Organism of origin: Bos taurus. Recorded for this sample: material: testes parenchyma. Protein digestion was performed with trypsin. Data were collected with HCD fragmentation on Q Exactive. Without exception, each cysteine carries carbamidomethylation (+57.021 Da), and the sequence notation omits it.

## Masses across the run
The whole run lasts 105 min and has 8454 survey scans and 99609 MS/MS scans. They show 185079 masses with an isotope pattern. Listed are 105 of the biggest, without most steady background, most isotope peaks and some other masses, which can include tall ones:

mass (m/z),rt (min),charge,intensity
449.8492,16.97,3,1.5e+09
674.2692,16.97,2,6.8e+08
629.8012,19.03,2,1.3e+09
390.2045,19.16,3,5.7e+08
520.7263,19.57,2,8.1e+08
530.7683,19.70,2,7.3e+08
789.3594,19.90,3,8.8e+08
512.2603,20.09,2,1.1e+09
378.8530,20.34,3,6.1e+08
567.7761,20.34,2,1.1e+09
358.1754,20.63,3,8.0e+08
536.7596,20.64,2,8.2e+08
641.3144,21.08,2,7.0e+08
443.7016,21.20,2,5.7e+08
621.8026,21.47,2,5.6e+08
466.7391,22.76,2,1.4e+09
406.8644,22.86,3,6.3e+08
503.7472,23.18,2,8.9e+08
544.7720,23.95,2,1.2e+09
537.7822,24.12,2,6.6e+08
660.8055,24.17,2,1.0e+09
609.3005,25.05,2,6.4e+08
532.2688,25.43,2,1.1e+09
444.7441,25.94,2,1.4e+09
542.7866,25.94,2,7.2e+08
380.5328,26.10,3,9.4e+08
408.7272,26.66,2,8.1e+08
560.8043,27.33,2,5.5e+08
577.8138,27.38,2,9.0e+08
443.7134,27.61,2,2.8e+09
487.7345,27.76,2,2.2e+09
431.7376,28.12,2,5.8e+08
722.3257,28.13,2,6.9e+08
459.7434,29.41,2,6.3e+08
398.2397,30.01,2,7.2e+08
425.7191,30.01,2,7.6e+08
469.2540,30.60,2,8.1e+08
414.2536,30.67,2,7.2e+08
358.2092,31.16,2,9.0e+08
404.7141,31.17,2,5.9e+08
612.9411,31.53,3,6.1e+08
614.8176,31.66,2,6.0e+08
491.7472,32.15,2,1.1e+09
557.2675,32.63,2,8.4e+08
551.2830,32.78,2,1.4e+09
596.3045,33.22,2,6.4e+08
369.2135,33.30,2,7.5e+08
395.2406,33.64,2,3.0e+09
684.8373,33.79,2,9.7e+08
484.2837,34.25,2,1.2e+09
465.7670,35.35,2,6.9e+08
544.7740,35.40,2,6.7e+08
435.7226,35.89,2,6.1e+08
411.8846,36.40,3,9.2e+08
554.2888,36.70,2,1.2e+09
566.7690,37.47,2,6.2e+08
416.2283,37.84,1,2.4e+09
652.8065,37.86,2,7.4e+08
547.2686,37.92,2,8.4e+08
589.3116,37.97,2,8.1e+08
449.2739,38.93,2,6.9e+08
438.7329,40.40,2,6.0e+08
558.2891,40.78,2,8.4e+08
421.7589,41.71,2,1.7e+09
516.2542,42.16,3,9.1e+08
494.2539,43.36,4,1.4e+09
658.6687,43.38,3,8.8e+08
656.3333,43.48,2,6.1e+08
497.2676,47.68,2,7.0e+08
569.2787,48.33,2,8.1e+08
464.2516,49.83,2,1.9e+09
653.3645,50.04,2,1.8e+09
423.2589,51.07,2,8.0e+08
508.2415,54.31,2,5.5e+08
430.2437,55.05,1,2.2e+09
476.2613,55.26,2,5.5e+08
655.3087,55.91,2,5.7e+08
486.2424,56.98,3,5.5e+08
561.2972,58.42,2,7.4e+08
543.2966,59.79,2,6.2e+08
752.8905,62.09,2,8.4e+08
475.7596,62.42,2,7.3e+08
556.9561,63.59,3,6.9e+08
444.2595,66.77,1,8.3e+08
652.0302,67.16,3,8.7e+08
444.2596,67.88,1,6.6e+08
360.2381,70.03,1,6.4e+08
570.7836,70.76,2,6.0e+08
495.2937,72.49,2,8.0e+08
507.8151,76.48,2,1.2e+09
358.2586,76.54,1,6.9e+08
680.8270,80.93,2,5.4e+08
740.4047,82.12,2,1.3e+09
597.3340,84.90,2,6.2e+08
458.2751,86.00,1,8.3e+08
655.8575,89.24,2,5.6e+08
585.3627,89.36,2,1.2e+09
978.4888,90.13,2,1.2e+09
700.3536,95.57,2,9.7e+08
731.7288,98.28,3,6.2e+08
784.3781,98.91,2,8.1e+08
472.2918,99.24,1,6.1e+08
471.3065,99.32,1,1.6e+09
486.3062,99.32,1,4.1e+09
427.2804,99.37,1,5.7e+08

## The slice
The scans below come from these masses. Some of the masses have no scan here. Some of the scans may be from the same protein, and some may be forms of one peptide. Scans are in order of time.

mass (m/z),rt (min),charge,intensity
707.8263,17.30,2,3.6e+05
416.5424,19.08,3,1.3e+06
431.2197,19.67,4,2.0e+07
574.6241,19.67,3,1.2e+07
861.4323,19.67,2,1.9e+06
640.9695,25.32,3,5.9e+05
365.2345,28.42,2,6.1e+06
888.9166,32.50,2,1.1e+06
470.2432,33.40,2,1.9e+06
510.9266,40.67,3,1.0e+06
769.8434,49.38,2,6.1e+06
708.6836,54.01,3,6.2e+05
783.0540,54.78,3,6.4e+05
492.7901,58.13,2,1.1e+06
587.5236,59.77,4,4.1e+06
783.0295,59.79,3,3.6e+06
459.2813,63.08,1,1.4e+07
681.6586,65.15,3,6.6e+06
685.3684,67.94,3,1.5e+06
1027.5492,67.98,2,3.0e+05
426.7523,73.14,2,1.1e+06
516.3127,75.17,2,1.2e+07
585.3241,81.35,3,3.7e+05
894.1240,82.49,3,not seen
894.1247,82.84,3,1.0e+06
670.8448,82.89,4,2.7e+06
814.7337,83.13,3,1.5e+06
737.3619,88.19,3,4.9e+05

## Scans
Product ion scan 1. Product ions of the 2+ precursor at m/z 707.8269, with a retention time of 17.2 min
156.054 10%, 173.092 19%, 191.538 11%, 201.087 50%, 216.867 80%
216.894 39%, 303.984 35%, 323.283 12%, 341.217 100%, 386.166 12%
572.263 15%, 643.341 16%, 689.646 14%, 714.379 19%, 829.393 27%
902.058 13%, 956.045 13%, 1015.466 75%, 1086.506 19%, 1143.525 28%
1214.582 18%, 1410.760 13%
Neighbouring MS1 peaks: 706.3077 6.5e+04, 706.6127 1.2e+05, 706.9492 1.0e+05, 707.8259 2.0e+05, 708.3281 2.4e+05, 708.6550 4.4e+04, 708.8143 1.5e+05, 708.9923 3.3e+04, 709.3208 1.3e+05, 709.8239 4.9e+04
Candidate sequences:
* AEAGAGEDASSQPPK (confidence 99%)
Protein: Synaptic vesicle membrane protein VAT-1 homolog (VAT1, F1MUP9)
Annotated peaks: 341.22 y3, 643.34 y6, 714.38 y7, 829.39 y8, 1015.47 y10, 1086.51 y11, 1143.53 y12, 572.26 y12 2+, 201.09 b2, 173.09 a2

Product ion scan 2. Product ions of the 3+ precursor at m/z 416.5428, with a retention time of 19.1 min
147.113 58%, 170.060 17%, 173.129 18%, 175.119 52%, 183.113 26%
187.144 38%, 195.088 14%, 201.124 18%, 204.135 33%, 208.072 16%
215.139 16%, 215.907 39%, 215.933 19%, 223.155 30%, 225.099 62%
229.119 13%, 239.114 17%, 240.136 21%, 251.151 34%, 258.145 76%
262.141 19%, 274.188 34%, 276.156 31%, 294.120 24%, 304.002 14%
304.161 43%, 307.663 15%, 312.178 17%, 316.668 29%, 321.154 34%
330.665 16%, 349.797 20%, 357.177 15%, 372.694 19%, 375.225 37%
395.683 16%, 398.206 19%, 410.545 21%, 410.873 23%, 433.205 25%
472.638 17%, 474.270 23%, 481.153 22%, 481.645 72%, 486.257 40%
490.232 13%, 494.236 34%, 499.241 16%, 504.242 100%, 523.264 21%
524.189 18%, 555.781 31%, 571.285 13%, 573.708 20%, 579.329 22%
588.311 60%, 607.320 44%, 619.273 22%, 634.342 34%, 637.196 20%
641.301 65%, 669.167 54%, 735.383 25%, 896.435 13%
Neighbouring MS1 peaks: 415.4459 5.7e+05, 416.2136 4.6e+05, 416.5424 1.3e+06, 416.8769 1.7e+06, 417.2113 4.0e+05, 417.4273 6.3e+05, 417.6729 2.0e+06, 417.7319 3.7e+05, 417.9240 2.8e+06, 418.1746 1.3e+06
Candidate sequences:
* HLENIHAEER (confidence 99%)
Protein: Coiled-coil domain containing 91 (CCDC91, A0A3Q1LKF0)
Annotated peaks: 175.12 y1, 304.16 y2, 433.21 y3, 504.24 y4, 641.30 y5, 321.15 y5 2+, 499.24 y8 2+, 555.78 y9 2+, 251.15 b2, 494.24 b4, 607.32 b5, 372.69 b6 2+, 490.23 y8-H2O 2+, 223.16 a2, 579.33 a5, 357.18 int. LEN

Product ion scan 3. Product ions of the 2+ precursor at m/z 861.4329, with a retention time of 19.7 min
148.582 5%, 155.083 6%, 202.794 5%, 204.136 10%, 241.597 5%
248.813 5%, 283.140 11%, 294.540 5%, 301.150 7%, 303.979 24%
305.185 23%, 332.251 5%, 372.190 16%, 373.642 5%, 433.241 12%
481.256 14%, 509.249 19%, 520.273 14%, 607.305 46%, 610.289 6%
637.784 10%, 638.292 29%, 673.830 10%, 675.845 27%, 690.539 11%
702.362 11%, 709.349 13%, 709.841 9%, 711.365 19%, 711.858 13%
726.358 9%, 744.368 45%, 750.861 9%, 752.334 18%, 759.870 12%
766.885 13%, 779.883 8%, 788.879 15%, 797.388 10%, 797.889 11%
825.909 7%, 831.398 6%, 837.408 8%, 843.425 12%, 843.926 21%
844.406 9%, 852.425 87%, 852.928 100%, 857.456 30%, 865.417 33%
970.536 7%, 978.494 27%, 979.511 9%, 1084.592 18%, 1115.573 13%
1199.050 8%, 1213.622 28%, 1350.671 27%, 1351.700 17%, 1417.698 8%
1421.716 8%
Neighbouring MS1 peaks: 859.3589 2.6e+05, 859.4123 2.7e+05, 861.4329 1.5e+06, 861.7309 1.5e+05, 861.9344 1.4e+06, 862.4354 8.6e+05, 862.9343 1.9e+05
Candidate sequences:
* ATQAHENIIHSSGATGK (confidence 99%)
Protein: Zeta-crystallin (CRYZ, O97764)
Annotated peaks: 204.14 y2, 305.19 y3, 433.24 y5, 520.27 y6, 607.31 y7, 744.37 y8, 857.46 y9, 970.54 y10, 1084.59 y11, 1213.62 y12, 1350.67 y13, 675.85 y13 2+, 1421.72 y14, 711.37 y14 2+, 825.91 y16 2+, 301.15 b3, 372.19 b4, 509.25 b5, 638.29 b6, 752.33 b7, 865.42 b8, 978.49 b9, 1115.57 b10, 673.83 b13 2+, 1417.70 b14, 709.35 b14 2+, 759.87 b15 2+, 726.36 y8-H2O, 702.36 y14-H2O 2+, 766.89 y15-NH3 2+, 155.08 b2-H2O, 283.14 b3-H2O, 750.86 b15-H2O 2+, 481.26 a5, 852.43 precursor-H2O 2+, 852.93 precursor-NH3 2+

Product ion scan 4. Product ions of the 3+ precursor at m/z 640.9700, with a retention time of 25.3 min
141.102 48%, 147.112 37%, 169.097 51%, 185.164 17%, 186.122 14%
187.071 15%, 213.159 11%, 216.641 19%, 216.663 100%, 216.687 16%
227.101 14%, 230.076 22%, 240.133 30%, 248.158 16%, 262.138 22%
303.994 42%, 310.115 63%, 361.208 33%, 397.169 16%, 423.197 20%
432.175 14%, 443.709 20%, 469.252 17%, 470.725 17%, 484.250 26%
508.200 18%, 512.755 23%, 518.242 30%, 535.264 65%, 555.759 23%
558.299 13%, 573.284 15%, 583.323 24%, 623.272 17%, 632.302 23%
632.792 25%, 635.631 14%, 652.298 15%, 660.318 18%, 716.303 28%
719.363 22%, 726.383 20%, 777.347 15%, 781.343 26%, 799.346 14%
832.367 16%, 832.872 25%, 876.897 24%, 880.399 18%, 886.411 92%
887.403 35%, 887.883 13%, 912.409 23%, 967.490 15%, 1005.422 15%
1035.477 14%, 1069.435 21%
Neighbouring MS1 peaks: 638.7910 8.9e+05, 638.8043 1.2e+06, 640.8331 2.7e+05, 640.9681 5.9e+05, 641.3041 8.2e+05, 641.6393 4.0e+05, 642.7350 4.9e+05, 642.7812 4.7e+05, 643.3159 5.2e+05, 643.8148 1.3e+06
Candidate sequences:
* PAAQQESSVHPESPDVDK (confidence 99%)
Protein: DUF4592 domain-containing protein (KIAA1210, A0AAA9TQM0)
Annotated peaks: 147.11 y1, 262.14 y2, 361.21 y3, 573.28 y5, 660.32 y6, 886.41 y8, 443.71 y8 2+, 777.35 y14 2+, 876.90 y16 2+, 912.41 y17 2+, 169.10 b2, 240.13 b3, 799.35 b8, 1035.48 b10, 518.24 b10 2+, 887.88 b17 2+, 832.37 y15-H2O 2+, 832.87 y15-NH3 2+, 781.34 b8-H2O, 880.40 b9-H2O, 141.10 a2, 227.10 int. PE

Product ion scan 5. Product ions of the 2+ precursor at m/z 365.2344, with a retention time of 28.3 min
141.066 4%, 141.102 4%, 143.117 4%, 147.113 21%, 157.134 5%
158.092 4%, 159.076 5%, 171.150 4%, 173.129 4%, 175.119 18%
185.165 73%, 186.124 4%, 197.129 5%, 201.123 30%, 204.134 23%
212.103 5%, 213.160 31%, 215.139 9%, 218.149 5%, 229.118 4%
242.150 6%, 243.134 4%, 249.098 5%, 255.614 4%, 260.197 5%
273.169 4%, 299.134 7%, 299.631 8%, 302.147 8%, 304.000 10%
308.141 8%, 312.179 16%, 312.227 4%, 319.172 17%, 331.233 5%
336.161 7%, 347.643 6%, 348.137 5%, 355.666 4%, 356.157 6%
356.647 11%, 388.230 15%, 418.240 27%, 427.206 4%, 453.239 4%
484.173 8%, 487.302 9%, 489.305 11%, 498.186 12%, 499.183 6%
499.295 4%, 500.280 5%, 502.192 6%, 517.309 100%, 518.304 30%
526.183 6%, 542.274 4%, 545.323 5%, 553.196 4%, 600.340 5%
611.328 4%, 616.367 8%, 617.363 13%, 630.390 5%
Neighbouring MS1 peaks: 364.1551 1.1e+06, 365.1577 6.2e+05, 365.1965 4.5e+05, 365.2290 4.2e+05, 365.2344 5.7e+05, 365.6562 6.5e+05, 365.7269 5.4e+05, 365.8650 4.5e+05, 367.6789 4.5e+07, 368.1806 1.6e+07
Candidate sequences:
* VIVVGSR (confidence 98%)
Protein: Zeta-crystallin (CRYZ, O97764)
Annotated peaks: 175.12 y1, 319.17 y3, 418.24 y4, 517.31 y5, 630.39 y6, 213.16 b2, 312.23 b3, 158.09 y1-NH3, 302.15 y3-NH3, 499.30 y5-H2O, 500.28 y5-NH3, 185.17 a2

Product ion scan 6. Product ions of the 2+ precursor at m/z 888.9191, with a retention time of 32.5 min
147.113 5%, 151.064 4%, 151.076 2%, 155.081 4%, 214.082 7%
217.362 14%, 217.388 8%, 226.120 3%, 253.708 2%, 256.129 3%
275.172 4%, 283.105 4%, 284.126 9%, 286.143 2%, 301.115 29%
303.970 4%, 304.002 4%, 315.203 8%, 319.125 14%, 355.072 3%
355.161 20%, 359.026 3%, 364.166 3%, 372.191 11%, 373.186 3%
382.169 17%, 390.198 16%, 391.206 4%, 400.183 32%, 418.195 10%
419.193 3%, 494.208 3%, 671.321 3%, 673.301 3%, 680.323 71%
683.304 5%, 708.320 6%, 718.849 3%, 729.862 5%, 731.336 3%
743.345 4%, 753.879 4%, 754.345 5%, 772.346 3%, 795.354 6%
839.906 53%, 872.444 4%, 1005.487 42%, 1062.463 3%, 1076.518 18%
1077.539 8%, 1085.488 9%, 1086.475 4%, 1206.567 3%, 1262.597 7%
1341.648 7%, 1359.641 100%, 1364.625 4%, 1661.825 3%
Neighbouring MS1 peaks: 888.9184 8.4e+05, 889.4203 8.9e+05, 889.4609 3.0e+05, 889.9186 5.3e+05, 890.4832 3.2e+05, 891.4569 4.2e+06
Candidate sequences:
* SSGSVPGEAPLSSSGSDGAK (confidence 99%)
Protein: Nuclear pore complex protein Nup214 (NUP214, F1MH31)
Annotated peaks: 147.11 y1, 275.17 y3, 390.20 y4, 708.32 y8, 795.35 y9, 1005.49 y11, 1076.52 y12, 1262.60 y14, 1359.64 y15, 680.32 y15 2+, 729.86 y16 2+, 319.13 b4, 418.20 b5, 772.35 b9, 372.19 y4-H2O, 1341.65 y15-H2O, 671.32 y15-H2O 2+, 214.08 b3-H2O, 301.12 b4-H2O, 400.18 b5-H2O, 683.30 b8-H2O, 754.35 b9-H2O, 155.08 int. PG, 284.13 int. PGE, 355.16 int. PGEA

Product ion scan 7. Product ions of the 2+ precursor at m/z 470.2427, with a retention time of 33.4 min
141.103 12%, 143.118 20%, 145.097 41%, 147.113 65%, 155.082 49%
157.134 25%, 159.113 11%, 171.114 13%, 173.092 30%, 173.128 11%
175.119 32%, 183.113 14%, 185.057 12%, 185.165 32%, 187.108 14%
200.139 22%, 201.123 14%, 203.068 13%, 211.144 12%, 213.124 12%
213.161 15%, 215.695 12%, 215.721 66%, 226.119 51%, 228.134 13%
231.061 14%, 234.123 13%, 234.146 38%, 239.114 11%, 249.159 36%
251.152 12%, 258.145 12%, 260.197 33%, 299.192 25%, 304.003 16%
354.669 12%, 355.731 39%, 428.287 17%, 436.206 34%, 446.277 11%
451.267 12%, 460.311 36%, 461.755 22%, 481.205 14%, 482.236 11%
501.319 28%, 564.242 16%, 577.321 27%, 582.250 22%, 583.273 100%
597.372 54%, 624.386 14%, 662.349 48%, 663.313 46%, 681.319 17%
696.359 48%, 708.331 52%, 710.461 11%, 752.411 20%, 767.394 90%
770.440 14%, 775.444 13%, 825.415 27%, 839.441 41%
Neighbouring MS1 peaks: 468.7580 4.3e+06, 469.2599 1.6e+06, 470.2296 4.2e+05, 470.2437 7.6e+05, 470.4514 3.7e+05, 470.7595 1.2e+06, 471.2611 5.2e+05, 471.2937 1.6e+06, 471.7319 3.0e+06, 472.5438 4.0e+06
Candidate sequences:
* ATAIFSDSK (confidence 99%)
Protein: DUF4592 domain-containing protein (KIAA1210, A0AAA9TQM0)
Annotated peaks: 147.11 y1, 234.15 y2, 436.21 y4, 583.27 y5, 696.36 y6, 767.39 y7, 173.09 b2, 155.08 b2-H2O, 226.12 b3-H2O, 145.10 a2
Likely also present: DDIHTVLK/2 at m/z 470.76, with 231.06 b2, 260.20 y2, 460.31 y4, 481.21 b4, 582.25 b5, 597.37 y5, 681.32 b6, 710.46 y6

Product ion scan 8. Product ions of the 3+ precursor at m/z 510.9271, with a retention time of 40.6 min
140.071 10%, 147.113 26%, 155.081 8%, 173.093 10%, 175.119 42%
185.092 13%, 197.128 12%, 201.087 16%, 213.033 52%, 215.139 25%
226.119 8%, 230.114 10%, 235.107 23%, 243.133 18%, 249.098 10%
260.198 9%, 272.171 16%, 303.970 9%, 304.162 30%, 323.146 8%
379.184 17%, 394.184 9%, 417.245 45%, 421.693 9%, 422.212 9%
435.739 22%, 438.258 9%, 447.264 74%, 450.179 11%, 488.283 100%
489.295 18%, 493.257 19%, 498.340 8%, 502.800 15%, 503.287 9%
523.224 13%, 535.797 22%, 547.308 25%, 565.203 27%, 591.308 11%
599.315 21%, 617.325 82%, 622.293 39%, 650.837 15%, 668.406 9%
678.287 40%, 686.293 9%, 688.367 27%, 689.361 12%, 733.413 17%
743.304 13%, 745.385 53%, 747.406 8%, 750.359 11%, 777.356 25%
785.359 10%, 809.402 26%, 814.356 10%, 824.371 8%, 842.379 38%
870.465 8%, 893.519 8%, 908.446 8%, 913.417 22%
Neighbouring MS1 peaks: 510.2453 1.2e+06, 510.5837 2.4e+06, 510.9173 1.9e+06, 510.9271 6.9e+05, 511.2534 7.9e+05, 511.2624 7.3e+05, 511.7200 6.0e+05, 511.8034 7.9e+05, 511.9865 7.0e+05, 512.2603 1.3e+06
Candidate sequences:
* ETTESLHGDISTLK (confidence 90%)
Protein: Nuclear pore complex protein Nup214 (NUP214, F1MH31)
Annotated peaks: 147.11 y1, 260.20 y2, 733.41 y7, 870.47 y8, 435.74 y8 2+, 535.80 y10 2+, 650.84 y12 2+, 591.31 y11-H2O 2+
Likely also present: VGGHAAEYGAEALER/3 at m/z 510.58, with 175.12 y1, 304.16 y2, 417.25 y3, 488.28 y4, 617.33 y5, 622.29 b7, 688.37 y6, 745.39 y7, 785.36 b8, 842.38 b9, 908.45 y8, 913.42 b10

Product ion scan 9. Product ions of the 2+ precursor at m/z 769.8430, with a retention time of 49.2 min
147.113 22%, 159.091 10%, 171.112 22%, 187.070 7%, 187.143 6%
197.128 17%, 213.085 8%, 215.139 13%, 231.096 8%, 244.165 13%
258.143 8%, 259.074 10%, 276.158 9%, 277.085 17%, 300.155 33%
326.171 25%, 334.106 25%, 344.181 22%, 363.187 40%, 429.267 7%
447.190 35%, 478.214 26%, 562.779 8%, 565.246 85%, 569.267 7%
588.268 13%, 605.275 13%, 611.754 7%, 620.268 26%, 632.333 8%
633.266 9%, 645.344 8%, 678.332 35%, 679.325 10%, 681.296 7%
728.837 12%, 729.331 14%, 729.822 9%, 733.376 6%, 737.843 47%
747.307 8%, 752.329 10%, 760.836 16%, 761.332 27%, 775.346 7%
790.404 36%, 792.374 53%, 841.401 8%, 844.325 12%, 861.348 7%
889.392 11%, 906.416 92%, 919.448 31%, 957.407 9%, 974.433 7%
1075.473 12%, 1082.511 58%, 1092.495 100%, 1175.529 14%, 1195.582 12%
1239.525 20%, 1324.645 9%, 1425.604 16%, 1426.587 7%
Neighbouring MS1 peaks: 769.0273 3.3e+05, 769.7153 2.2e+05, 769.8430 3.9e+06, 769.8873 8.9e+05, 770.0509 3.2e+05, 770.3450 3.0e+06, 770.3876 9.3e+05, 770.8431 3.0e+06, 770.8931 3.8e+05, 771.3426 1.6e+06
Candidate sequences:
* LGEM(ox)WNNLSDSEK (confidence 99%)
Protein: High mobility group protein B3 (HMGB3, Q32L31)
Annotated peaks: 147.11 y1, 276.16 y2, 363.19 y3, 478.21 y4, 565.25 y5, 678.33 y6, 792.37 y7, 906.42 y8, 1092.50 y9, 1239.53 y10, 620.27 y10 2+, 1425.60 y12, 171.11 b2, 300.16 b3, 447.19 b4, 633.27 b5, 747.31 b6, 861.35 b7, 974.43 b8, 258.14 y2-H2O, 775.35 y7-NH3, 889.39 y8-NH3, 1075.47 y9-NH3, 1175.53 y10-CH4SO, 588.27 y10-CH4SO 2+, 611.75 y10-NH3 2+, 569.27 b5-CH4SO, 844.33 b7-NH3, 957.41 b8-NH3, 605.28 a5, 737.84 precursor-CH4SO 2+, 760.84 precursor-H2O 2+, 761.33 precursor-NH3 2+, 187.07 int. GE, 259.07 int. EM(ox)-H2O, 277.09 int. EM(ox), 334.11 int. GEM(ox), 159.09 W immonium
Likely also present: ITEIYEGTSEIQR/2 at m/z 769.89, with 215.14 b2, 344.18 b3, 632.33 y5, 790.40 y7, 919.45 y8, 1082.51 y9, 1324.65 y11

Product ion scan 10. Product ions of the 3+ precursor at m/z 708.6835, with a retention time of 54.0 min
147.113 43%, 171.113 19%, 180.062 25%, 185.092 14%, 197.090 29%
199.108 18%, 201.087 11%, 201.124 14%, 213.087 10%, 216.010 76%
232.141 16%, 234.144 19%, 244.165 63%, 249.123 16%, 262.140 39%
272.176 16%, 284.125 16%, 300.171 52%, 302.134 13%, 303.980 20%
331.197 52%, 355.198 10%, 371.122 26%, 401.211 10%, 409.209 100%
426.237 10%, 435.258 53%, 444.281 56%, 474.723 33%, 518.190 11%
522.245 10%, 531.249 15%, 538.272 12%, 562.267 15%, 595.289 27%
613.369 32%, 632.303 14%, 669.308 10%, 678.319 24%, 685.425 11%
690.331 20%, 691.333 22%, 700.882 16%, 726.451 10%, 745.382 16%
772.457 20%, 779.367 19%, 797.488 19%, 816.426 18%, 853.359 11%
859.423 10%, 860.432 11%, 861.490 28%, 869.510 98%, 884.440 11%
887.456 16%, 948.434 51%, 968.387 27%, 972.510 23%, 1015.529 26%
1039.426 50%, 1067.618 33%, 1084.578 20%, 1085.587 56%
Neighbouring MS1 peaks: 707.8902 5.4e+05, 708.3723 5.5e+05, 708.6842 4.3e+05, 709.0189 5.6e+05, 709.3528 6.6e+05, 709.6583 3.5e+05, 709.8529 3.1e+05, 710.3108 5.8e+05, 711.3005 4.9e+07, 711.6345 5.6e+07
Candidate sequences:
* EGSDFGQHQAPTPSLQPLSK (confidence 90%)
Protein: DUF4592 domain-containing protein (KIAA1210, A0AAA9TQM0)
Annotated peaks: 147.11 y1, 234.14 y2, 444.28 y4, 685.43 y6, 772.46 y7, 869.51 y8, 435.26 y8 2+, 1067.62 y10, 371.12 b4-H2O, 518.19 b5-H2O, 968.39 b9-H2O, 1039.43 b10-H2O, 426.24 int. PSLQ

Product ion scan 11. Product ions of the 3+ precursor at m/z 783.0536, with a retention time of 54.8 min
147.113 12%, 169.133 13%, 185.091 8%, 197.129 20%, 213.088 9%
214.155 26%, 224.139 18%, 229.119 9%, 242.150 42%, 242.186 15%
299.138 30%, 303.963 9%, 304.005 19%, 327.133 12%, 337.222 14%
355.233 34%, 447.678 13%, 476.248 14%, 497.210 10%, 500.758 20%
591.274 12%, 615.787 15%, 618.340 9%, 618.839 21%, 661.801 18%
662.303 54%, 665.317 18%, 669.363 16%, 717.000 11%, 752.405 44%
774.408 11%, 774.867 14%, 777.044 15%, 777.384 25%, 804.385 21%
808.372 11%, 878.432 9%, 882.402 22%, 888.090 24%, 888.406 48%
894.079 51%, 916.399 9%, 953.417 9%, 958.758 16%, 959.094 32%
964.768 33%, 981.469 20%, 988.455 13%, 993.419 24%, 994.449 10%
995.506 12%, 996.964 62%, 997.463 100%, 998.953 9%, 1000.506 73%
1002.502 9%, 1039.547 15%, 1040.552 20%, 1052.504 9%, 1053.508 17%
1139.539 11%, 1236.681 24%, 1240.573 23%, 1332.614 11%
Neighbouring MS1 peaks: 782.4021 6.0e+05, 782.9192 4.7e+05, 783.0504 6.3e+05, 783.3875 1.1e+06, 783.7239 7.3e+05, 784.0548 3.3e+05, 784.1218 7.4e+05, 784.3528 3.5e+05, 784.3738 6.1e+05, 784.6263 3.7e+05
Candidate sequences:
* QLIPQQCHENVPVNVDEATR (confidence 90%)
Protein: Ribosomal biogenesis factor (RBIS, A0ABI0NXN5)
Annotated peaks: 476.25 y4, 591.27 y5, 804.39 y7, 1000.51 y9, 500.76 y9 2+, 996.96 y17 2+, 1053.51 y18 2+, 242.15 b2, 355.23 b3, 224.14 b2-H2O, 337.22 b3-H2O, 615.79 b10-H2O 2+, 665.32 b11-H2O 2+, 214.16 a2, 777.04 precursor-H2O 3+, 777.38 precursor-NH3 3+, 997.46 y17 2+ iso1

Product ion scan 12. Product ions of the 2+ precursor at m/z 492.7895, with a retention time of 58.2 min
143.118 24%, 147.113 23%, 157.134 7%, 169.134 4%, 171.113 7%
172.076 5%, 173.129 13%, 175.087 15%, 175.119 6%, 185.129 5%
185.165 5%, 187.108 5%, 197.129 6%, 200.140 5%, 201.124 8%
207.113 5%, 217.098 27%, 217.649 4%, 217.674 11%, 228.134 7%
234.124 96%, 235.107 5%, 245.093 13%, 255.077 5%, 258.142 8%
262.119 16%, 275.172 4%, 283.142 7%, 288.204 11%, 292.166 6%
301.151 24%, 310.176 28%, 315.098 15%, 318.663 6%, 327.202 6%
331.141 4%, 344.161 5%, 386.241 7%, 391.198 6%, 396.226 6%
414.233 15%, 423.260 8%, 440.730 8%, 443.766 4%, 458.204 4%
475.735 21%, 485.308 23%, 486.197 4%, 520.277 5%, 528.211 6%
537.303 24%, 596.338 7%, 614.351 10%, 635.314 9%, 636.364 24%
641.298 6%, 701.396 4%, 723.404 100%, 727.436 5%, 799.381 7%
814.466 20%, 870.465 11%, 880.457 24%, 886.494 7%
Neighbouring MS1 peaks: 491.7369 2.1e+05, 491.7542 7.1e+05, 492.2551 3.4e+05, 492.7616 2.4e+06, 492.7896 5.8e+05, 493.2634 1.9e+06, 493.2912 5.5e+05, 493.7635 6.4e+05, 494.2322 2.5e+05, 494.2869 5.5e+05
Candidate sequences:
* GLSLEPLQK (confidence 99%)
Protein: Ribosomal biogenesis factor (RBIS, A0ABI0NXN5)
Annotated peaks: 147.11 y1, 275.17 y2, 485.31 y4, 614.35 y5, 727.44 y6, 814.47 y7, 171.11 b2, 258.14 b3, 596.34 y5-H2O, 143.12 a2

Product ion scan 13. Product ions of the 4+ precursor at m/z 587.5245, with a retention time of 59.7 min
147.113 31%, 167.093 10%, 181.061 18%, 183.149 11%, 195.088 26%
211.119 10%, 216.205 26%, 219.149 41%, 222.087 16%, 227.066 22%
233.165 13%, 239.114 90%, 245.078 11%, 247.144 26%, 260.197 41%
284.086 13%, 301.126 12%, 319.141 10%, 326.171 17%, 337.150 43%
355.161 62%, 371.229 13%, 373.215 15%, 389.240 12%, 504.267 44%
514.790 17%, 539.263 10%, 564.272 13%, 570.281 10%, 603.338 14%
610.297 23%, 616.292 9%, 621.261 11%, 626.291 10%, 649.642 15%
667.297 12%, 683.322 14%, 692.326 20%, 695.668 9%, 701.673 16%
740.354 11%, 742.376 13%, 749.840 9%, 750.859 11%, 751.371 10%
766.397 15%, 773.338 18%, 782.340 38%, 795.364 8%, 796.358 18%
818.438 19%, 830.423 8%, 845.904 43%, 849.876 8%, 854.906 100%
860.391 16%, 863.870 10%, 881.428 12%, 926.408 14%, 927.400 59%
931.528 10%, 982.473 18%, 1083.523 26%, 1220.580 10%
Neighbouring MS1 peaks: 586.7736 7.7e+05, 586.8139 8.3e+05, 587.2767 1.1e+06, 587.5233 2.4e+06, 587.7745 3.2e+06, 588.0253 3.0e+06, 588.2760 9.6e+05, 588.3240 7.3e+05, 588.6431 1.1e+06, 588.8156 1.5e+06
Candidate sequences:
* EN(deam)GVTHPIDYHTTDYVDEIK (confidence 98%)
Protein: Synaptic vesicle membrane protein VAT-1 homolog (VAT1, F1MUP9)
Annotated peaks: 147.11 y1, 260.20 y2, 389.24 y3, 504.27 y4, 603.34 y5, 766.40 y6, 881.43 y7, 982.47 y8, 1083.52 y9, 1220.58 y10, 692.33 y11 2+, 749.84 y12 2+, 854.91 y14 2+, 570.28 y14 3+, 649.64 y16 3+, 701.67 y18 3+, 245.08 b2, 371.23 y3-H2O, 683.32 y11-H2O 2+, 845.90 y14-H2O 2+, 227.07 b2-H2O, 284.09 b3-H2O, 621.26 b6-H2O, 782.34 b14-H2O 2+, 863.87 b15-H2O 2+, 211.12 int. TH-CO, 239.11 int. TH, 326.17 int. PID, 626.29 int. PIDYH

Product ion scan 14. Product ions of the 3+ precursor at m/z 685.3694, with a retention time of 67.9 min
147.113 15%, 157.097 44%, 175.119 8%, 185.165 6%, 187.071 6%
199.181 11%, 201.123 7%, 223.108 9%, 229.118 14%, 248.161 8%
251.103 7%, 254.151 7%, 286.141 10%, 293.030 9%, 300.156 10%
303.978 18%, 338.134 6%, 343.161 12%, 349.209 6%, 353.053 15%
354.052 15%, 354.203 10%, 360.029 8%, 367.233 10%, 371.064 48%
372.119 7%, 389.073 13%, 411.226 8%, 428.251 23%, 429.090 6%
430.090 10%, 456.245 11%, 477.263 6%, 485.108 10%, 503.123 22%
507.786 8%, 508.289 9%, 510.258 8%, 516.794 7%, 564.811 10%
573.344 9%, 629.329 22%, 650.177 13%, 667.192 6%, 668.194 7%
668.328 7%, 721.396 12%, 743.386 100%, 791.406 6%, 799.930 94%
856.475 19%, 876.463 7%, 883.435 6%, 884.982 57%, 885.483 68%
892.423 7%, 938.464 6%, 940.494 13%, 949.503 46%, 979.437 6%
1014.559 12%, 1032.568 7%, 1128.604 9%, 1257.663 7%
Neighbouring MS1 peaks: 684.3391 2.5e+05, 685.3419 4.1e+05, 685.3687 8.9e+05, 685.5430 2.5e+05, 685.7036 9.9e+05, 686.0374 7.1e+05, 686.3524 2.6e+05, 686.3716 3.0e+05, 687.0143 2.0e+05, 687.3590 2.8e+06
Candidate sequences:
* GVEGLIDIENPNRVAQTTK (confidence 99%)
Protein: PDGFA associated protein 1 (PDAP1, A0AAA9TKV8)
Annotated peaks: 147.11 y1, 248.16 y2, 349.21 y3, 477.26 y4, 1014.56 y9, 507.79 y9 2+, 1128.60 y10, 564.81 y10 2+, 1257.66 y11, 629.33 y11 2+, 743.39 y13 2+, 799.93 y14 2+, 856.48 y15 2+, 884.98 y16 2+, 949.50 y17 2+, 157.10 b2, 286.14 b3, 343.16 b4, 456.25 b5, 791.41 y14-NH3 2+, 876.46 y16-NH3 2+, 940.49 y17-H2O 2+, 428.25 a5, 187.07 int. EG, 201.12 int. VE-CO, 229.12 int. VE, 300.16 int. EGL, 508.29 y9 2+ iso1, 885.48 y16 2+ iso1

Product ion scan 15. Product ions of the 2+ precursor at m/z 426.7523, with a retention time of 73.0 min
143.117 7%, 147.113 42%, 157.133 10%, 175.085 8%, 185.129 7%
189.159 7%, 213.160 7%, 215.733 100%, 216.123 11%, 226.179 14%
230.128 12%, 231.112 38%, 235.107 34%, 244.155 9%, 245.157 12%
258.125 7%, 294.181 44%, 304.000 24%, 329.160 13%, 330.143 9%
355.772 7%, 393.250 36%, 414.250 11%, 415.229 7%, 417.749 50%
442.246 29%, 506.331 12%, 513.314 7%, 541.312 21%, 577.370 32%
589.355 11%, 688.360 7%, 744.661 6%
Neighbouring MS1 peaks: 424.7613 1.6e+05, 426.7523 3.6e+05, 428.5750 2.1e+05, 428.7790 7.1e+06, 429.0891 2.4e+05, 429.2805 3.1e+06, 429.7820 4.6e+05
Candidate sequences:
* QFAIVFK (confidence 99%)
Protein: Nuclear factor NF-kappa-B p105 subunit (NFKB1, A0AAA9T8S7)
Annotated peaks: 147.11 y1, 294.18 y2, 393.25 y3, 506.33 y4, 577.37 y5, 245.16 y4-NH3 2+, 258.13 b2-H2O, 329.16 b3-H2O, 330.14 b3-NH3, 442.25 b4-H2O, 541.31 b5-H2O, 417.75 precursor-H2O 2+, 157.13 int. AI-CO, 185.13 int. AI, 213.16 int. IV

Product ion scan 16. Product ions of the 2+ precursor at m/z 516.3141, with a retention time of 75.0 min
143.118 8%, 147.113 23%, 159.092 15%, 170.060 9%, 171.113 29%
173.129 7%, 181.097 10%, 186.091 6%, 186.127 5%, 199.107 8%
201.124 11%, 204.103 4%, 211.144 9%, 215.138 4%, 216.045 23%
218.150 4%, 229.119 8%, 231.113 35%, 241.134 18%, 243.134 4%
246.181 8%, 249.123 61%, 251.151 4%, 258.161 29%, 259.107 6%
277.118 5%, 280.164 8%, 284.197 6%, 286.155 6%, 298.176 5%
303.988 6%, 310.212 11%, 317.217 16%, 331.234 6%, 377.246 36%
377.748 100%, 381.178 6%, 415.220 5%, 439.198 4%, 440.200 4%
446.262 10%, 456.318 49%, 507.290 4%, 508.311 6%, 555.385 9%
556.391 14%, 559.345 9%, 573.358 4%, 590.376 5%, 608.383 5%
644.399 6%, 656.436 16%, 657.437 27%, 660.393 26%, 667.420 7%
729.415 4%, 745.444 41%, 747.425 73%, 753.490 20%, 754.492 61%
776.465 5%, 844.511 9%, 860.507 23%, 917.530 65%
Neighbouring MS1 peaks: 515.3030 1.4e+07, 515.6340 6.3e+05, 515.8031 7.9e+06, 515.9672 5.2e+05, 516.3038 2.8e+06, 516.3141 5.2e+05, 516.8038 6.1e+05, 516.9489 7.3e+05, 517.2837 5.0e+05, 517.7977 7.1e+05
Candidate sequences: unassigned

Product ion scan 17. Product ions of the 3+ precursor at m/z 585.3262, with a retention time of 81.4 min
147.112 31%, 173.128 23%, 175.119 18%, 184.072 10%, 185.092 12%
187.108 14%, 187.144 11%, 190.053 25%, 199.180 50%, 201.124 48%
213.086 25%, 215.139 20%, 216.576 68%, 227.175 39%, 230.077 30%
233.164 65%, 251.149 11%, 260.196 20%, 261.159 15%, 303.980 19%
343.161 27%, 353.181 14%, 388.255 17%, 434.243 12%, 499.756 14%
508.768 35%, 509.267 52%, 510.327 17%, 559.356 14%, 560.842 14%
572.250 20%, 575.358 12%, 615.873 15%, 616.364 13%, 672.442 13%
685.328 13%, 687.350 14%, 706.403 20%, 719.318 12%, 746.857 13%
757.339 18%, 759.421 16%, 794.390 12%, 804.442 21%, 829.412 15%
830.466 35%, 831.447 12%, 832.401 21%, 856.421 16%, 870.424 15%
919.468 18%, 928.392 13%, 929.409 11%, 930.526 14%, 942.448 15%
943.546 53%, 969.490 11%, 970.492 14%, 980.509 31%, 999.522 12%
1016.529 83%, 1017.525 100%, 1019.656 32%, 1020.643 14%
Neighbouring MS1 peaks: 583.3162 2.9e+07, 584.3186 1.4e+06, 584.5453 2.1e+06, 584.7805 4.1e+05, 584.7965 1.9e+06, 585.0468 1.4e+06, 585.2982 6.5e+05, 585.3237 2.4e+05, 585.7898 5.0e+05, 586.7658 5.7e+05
Candidate sequences:
* NDLYQTPLHLAVITR (confidence 90%)
Protein: Nuclear factor NF-kappa-B p105 subunit (NFKB1, A0AAA9T8S7)
Annotated peaks: 175.12 y1, 559.36 y5, 672.44 y6, 510.33 y9 2+, 560.84 y10 2+, 706.40 y12 2+, 230.08 b2, 343.16 b3, 615.87 y11-H2O 2+, 616.36 y11-NH3 2+
Likely also present: ILLAELEQLK/2 at m/z 585.36, with 147.11 y1, 227.18 b2, 260.20 y2, 388.26 y3, 759.42 y6, 830.47 y7, 943.55 y8

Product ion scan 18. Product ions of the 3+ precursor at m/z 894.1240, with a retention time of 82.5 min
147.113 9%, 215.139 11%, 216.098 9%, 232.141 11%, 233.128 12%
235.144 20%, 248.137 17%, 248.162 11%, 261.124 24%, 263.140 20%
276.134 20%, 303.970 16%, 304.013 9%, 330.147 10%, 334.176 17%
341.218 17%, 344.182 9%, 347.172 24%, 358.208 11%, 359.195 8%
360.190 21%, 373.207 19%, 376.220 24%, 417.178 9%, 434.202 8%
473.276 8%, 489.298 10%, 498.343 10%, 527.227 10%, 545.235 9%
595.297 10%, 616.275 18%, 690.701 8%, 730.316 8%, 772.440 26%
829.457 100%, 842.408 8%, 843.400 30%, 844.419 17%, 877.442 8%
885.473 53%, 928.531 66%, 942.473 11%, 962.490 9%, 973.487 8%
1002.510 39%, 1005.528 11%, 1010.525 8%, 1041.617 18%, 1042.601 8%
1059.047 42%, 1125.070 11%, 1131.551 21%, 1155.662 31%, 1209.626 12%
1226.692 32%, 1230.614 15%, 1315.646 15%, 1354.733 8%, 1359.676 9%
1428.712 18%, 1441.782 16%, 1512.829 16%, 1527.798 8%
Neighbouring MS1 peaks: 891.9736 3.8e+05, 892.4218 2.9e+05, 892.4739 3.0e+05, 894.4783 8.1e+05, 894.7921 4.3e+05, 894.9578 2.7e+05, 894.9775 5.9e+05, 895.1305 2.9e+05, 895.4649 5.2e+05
Candidate sequences:
* YVAVMPPHIGDHPLTGAYTVTLDGR (confidence 90%)
Protein: Flavin reductase (NADPH) (BLVRB, P52556)
Annotated peaks: 232.14 y2, 347.17 y3, 1010.53 y19 2+, 1059.05 y20 2+, 1209.63 y23 2+, 263.14 b2, 334.18 b3, 1527.80 b14, 330.15 y3-NH3, 877.44 b8-H2O, 235.14 a2
Likely also present: QFASQANIVGPWIQTK/2 at m/z 894.48, with 147.11 y1, 248.16 y2, 276.13 b2, 376.22 y3, 772.44 y6, 829.46 y7, 928.53 y8, 1041.62 y9, 1155.66 y10, 1226.69 y11, 1441.78 y13, 1512.83 y14

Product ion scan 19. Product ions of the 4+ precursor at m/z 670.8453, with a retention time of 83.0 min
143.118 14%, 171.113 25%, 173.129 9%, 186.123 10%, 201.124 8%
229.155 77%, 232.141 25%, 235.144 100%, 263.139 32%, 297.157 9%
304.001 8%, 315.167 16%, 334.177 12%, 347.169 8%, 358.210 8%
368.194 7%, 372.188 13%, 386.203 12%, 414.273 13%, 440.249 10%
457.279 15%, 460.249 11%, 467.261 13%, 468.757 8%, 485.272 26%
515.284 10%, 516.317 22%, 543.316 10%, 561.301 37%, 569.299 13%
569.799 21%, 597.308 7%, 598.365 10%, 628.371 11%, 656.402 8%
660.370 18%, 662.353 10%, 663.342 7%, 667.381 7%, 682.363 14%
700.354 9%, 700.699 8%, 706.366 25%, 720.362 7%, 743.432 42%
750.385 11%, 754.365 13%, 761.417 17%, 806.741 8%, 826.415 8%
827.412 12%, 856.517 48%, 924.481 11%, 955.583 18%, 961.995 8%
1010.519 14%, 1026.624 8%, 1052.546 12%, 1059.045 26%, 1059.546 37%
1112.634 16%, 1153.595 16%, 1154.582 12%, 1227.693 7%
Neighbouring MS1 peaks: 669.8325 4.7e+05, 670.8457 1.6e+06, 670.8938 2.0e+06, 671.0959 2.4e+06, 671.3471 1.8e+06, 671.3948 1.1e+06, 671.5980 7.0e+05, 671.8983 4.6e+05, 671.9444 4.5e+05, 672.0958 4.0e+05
The same neutral mass as scan 18, at another charge. Recurring here: scan 18's b2, b3, y2, y3, y19 2+ and y20 2+.
Candidate sequences:
* YVAVMPPHIGDHPLTGAYTVTLDGR (confidence 99%)
Protein: Flavin reductase (NADPH) (BLVRB, P52556)
Annotated peaks: 232.14 y2, 347.17 y3, 460.25 y4, 561.30 y5, 660.37 y6, 761.42 y7, 924.48 y8, 1052.55 y10, 1153.60 y11, 682.36 y13 2+, 962.00 y18 2+, 1010.52 y19 2+, 1059.05 y20 2+, 706.37 y20 3+, 806.74 y23 3+, 263.14 b2, 334.18 b3, 235.14 a2, 440.25 int. PLTGA, 1059.55 y20 2+ iso1
Likely also present: LGGSAVISLEGKPL/2 at m/z 670.89, with 171.11 b2, 229.16 y2, 315.17 b4, 386.20 b5, 414.27 y4, 485.27 b6, 543.32 y5, 656.40 y6, 743.43 y7, 856.52 y8, 955.58 y9, 1026.62 y10, 1112.63 b12, 1227.69 y13

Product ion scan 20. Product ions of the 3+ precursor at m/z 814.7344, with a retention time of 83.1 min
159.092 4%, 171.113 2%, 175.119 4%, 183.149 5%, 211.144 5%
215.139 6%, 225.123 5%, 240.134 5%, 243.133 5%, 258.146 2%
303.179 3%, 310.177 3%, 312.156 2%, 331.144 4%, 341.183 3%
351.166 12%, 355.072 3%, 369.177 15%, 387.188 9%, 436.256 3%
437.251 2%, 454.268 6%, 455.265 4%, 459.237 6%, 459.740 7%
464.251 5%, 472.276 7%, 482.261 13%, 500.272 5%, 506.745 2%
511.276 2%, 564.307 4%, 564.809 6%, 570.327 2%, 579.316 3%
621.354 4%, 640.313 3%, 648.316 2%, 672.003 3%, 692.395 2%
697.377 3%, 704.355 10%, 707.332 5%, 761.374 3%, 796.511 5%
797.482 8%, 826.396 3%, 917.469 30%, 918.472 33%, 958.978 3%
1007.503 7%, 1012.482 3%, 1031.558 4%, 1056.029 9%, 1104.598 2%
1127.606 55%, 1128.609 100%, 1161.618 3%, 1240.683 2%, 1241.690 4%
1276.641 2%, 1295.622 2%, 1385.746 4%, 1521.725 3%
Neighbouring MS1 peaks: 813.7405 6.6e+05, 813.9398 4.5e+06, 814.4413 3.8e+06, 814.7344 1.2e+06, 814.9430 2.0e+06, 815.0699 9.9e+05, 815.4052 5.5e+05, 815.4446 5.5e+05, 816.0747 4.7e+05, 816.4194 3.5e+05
Candidate sequences: no reliable match
Several fragments fit a peptide of similar m/z: ELGSLPLPLSTSEQR/2 at m/z 813.94, with 175.12 y1, 243.13 b2, 303.18 y2, 387.19 b4, 500.27 b5, 707.33 y6, 917.47 y8, 1127.61 y10, 1240.68 y11

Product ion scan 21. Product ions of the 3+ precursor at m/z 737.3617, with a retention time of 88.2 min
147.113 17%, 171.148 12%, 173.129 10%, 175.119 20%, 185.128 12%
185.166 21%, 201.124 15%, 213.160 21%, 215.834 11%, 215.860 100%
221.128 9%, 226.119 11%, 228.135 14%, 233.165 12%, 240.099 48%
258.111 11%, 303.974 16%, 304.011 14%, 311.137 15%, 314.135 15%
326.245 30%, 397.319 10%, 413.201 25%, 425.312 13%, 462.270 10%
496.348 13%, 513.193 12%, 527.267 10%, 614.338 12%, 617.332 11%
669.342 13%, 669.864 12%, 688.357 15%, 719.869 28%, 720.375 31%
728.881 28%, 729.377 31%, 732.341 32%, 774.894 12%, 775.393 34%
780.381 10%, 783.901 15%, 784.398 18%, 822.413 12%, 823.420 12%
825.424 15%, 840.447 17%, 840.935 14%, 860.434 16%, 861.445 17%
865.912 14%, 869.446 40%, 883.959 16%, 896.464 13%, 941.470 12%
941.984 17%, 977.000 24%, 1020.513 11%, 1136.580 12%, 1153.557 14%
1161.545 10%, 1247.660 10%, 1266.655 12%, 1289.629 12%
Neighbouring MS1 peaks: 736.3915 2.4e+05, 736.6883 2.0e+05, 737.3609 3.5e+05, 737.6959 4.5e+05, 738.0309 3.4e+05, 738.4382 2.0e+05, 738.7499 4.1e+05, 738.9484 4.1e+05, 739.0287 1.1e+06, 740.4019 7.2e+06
Candidate sequences:
* EQADSLQTALEQAHAALEER (confidence 99%)
Protein: Centrosomal protein 250 (CEP250, A0AAA9S885)
Annotated peaks: 175.12 y1, 617.33 y5, 688.36 y6, 825.42 y7, 896.46 y8, 1153.56 y10, 1266.66 y11, 669.34 y12 2+, 719.87 y13 2+, 783.90 y14 2+, 840.45 y15 2+, 883.96 y16 2+, 941.47 y17 2+, 977.00 y18 2+, 258.11 b2, 774.89 y14-H2O 2+, 775.39 y14-NH3 2+, 240.10 b2-H2O, 311.14 b3-H2O, 513.19 b5-H2O, 720.38 y13 2+ iso1, 784.40 y14 2+ iso1

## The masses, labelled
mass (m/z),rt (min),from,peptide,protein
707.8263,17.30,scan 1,AEAGAGEDASSQPPK,VAT1
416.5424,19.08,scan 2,HLENIHAEER,CCDC91
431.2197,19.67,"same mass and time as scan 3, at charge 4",ATQAHENIIHSSGATGK,CRYZ
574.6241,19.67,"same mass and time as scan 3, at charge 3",ATQAHENIIHSSGATGK,CRYZ
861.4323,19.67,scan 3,ATQAHENIIHSSGATGK,CRYZ
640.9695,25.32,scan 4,PAAQQESSVHPESPDVDK,DUF4592 domain-containing protein (A0AAA9TQM0)
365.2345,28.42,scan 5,VIVVGSR,CRYZ
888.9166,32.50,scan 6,SSGSVPGEAPLSSSGSDGAK,NUP214
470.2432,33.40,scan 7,ATAIFSDSK,DUF4592 domain-containing protein (A0AAA9TQM0)
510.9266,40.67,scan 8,ETTESLHGDISTLK,NUP214
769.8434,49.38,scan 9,LGEM(ox)WNNLSDSEK,HMGB3
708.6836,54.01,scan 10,EGSDFGQHQAPTPSLQPLSK,DUF4592 domain-containing protein (A0AAA9TQM0)
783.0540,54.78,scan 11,QLIPQQCHENVPVNVDEATR,RBIS
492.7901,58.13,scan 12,GLSLEPLQK,RBIS
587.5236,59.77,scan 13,EN(deam)GVTHPIDYHTTDYVDEIK,VAT1
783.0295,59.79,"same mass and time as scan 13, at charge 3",EN(deam)GVTHPIDYHTTDYVDEIK,VAT1
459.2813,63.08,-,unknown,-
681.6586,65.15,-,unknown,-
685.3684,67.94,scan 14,GVEGLIDIENPNRVAQTTK,PDAP1
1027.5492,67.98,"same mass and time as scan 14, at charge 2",GVEGLIDIENPNRVAQTTK,PDAP1
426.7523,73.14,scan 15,QFAIVFK,NFKB1
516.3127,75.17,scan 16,unknown,-
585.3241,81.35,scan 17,NDLYQTPLHLAVITR,NFKB1
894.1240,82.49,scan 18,YVAVMPPHIGDHPLTGAYTVTLDGR,BLVRB
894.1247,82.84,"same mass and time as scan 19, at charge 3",YVAVMPPHIGDHPLTGAYTVTLDGR,BLVRB
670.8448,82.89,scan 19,YVAVMPPHIGDHPLTGAYTVTLDGR,BLVRB
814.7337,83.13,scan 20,unknown,-
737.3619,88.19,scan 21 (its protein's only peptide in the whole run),EQADSLQTALEQAHAALEER,CEP250 (rests on one peptide)

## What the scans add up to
- Scans 1 and 13: 2 peptides of Synaptic vesicle membrane protein VAT-1 homolog (VAT1, F1MUP9). These scans cover residues 17-31 and 240-259 of its 402 residues.
- Scans 3 and 5: 2 peptides of Zeta-crystallin (CRYZ, O97764). These scans cover residues 243-249 and 308-324 of its 330 residues.
- Scans 4, 7 and 10: 3 peptides of DUF4592 domain-containing protein (KIAA1210, A0AAA9TQM0). These scans cover residues 698-706, 711-730 and 892-909 of its 1744 residues.
- Scans 6 and 8: 2 peptides of Nuclear pore complex protein Nup214 (NUP214, F1MH31). These scans cover residues 538-557 and 802-815 of its 2141 residues.
- Scans 11 and 12: 2 peptides of Ribosomal biogenesis factor (RBIS, A0ABI0NXN5). These scans cover residues 67-95 of its 100 residues.
- Scans 15 and 17: 2 peptides of Nuclear factor NF-kappa-B p105 subunit (NFKB1, A0AAA9T8S7). These scans cover residues 371-377 and 639-653 of its 1032 residues.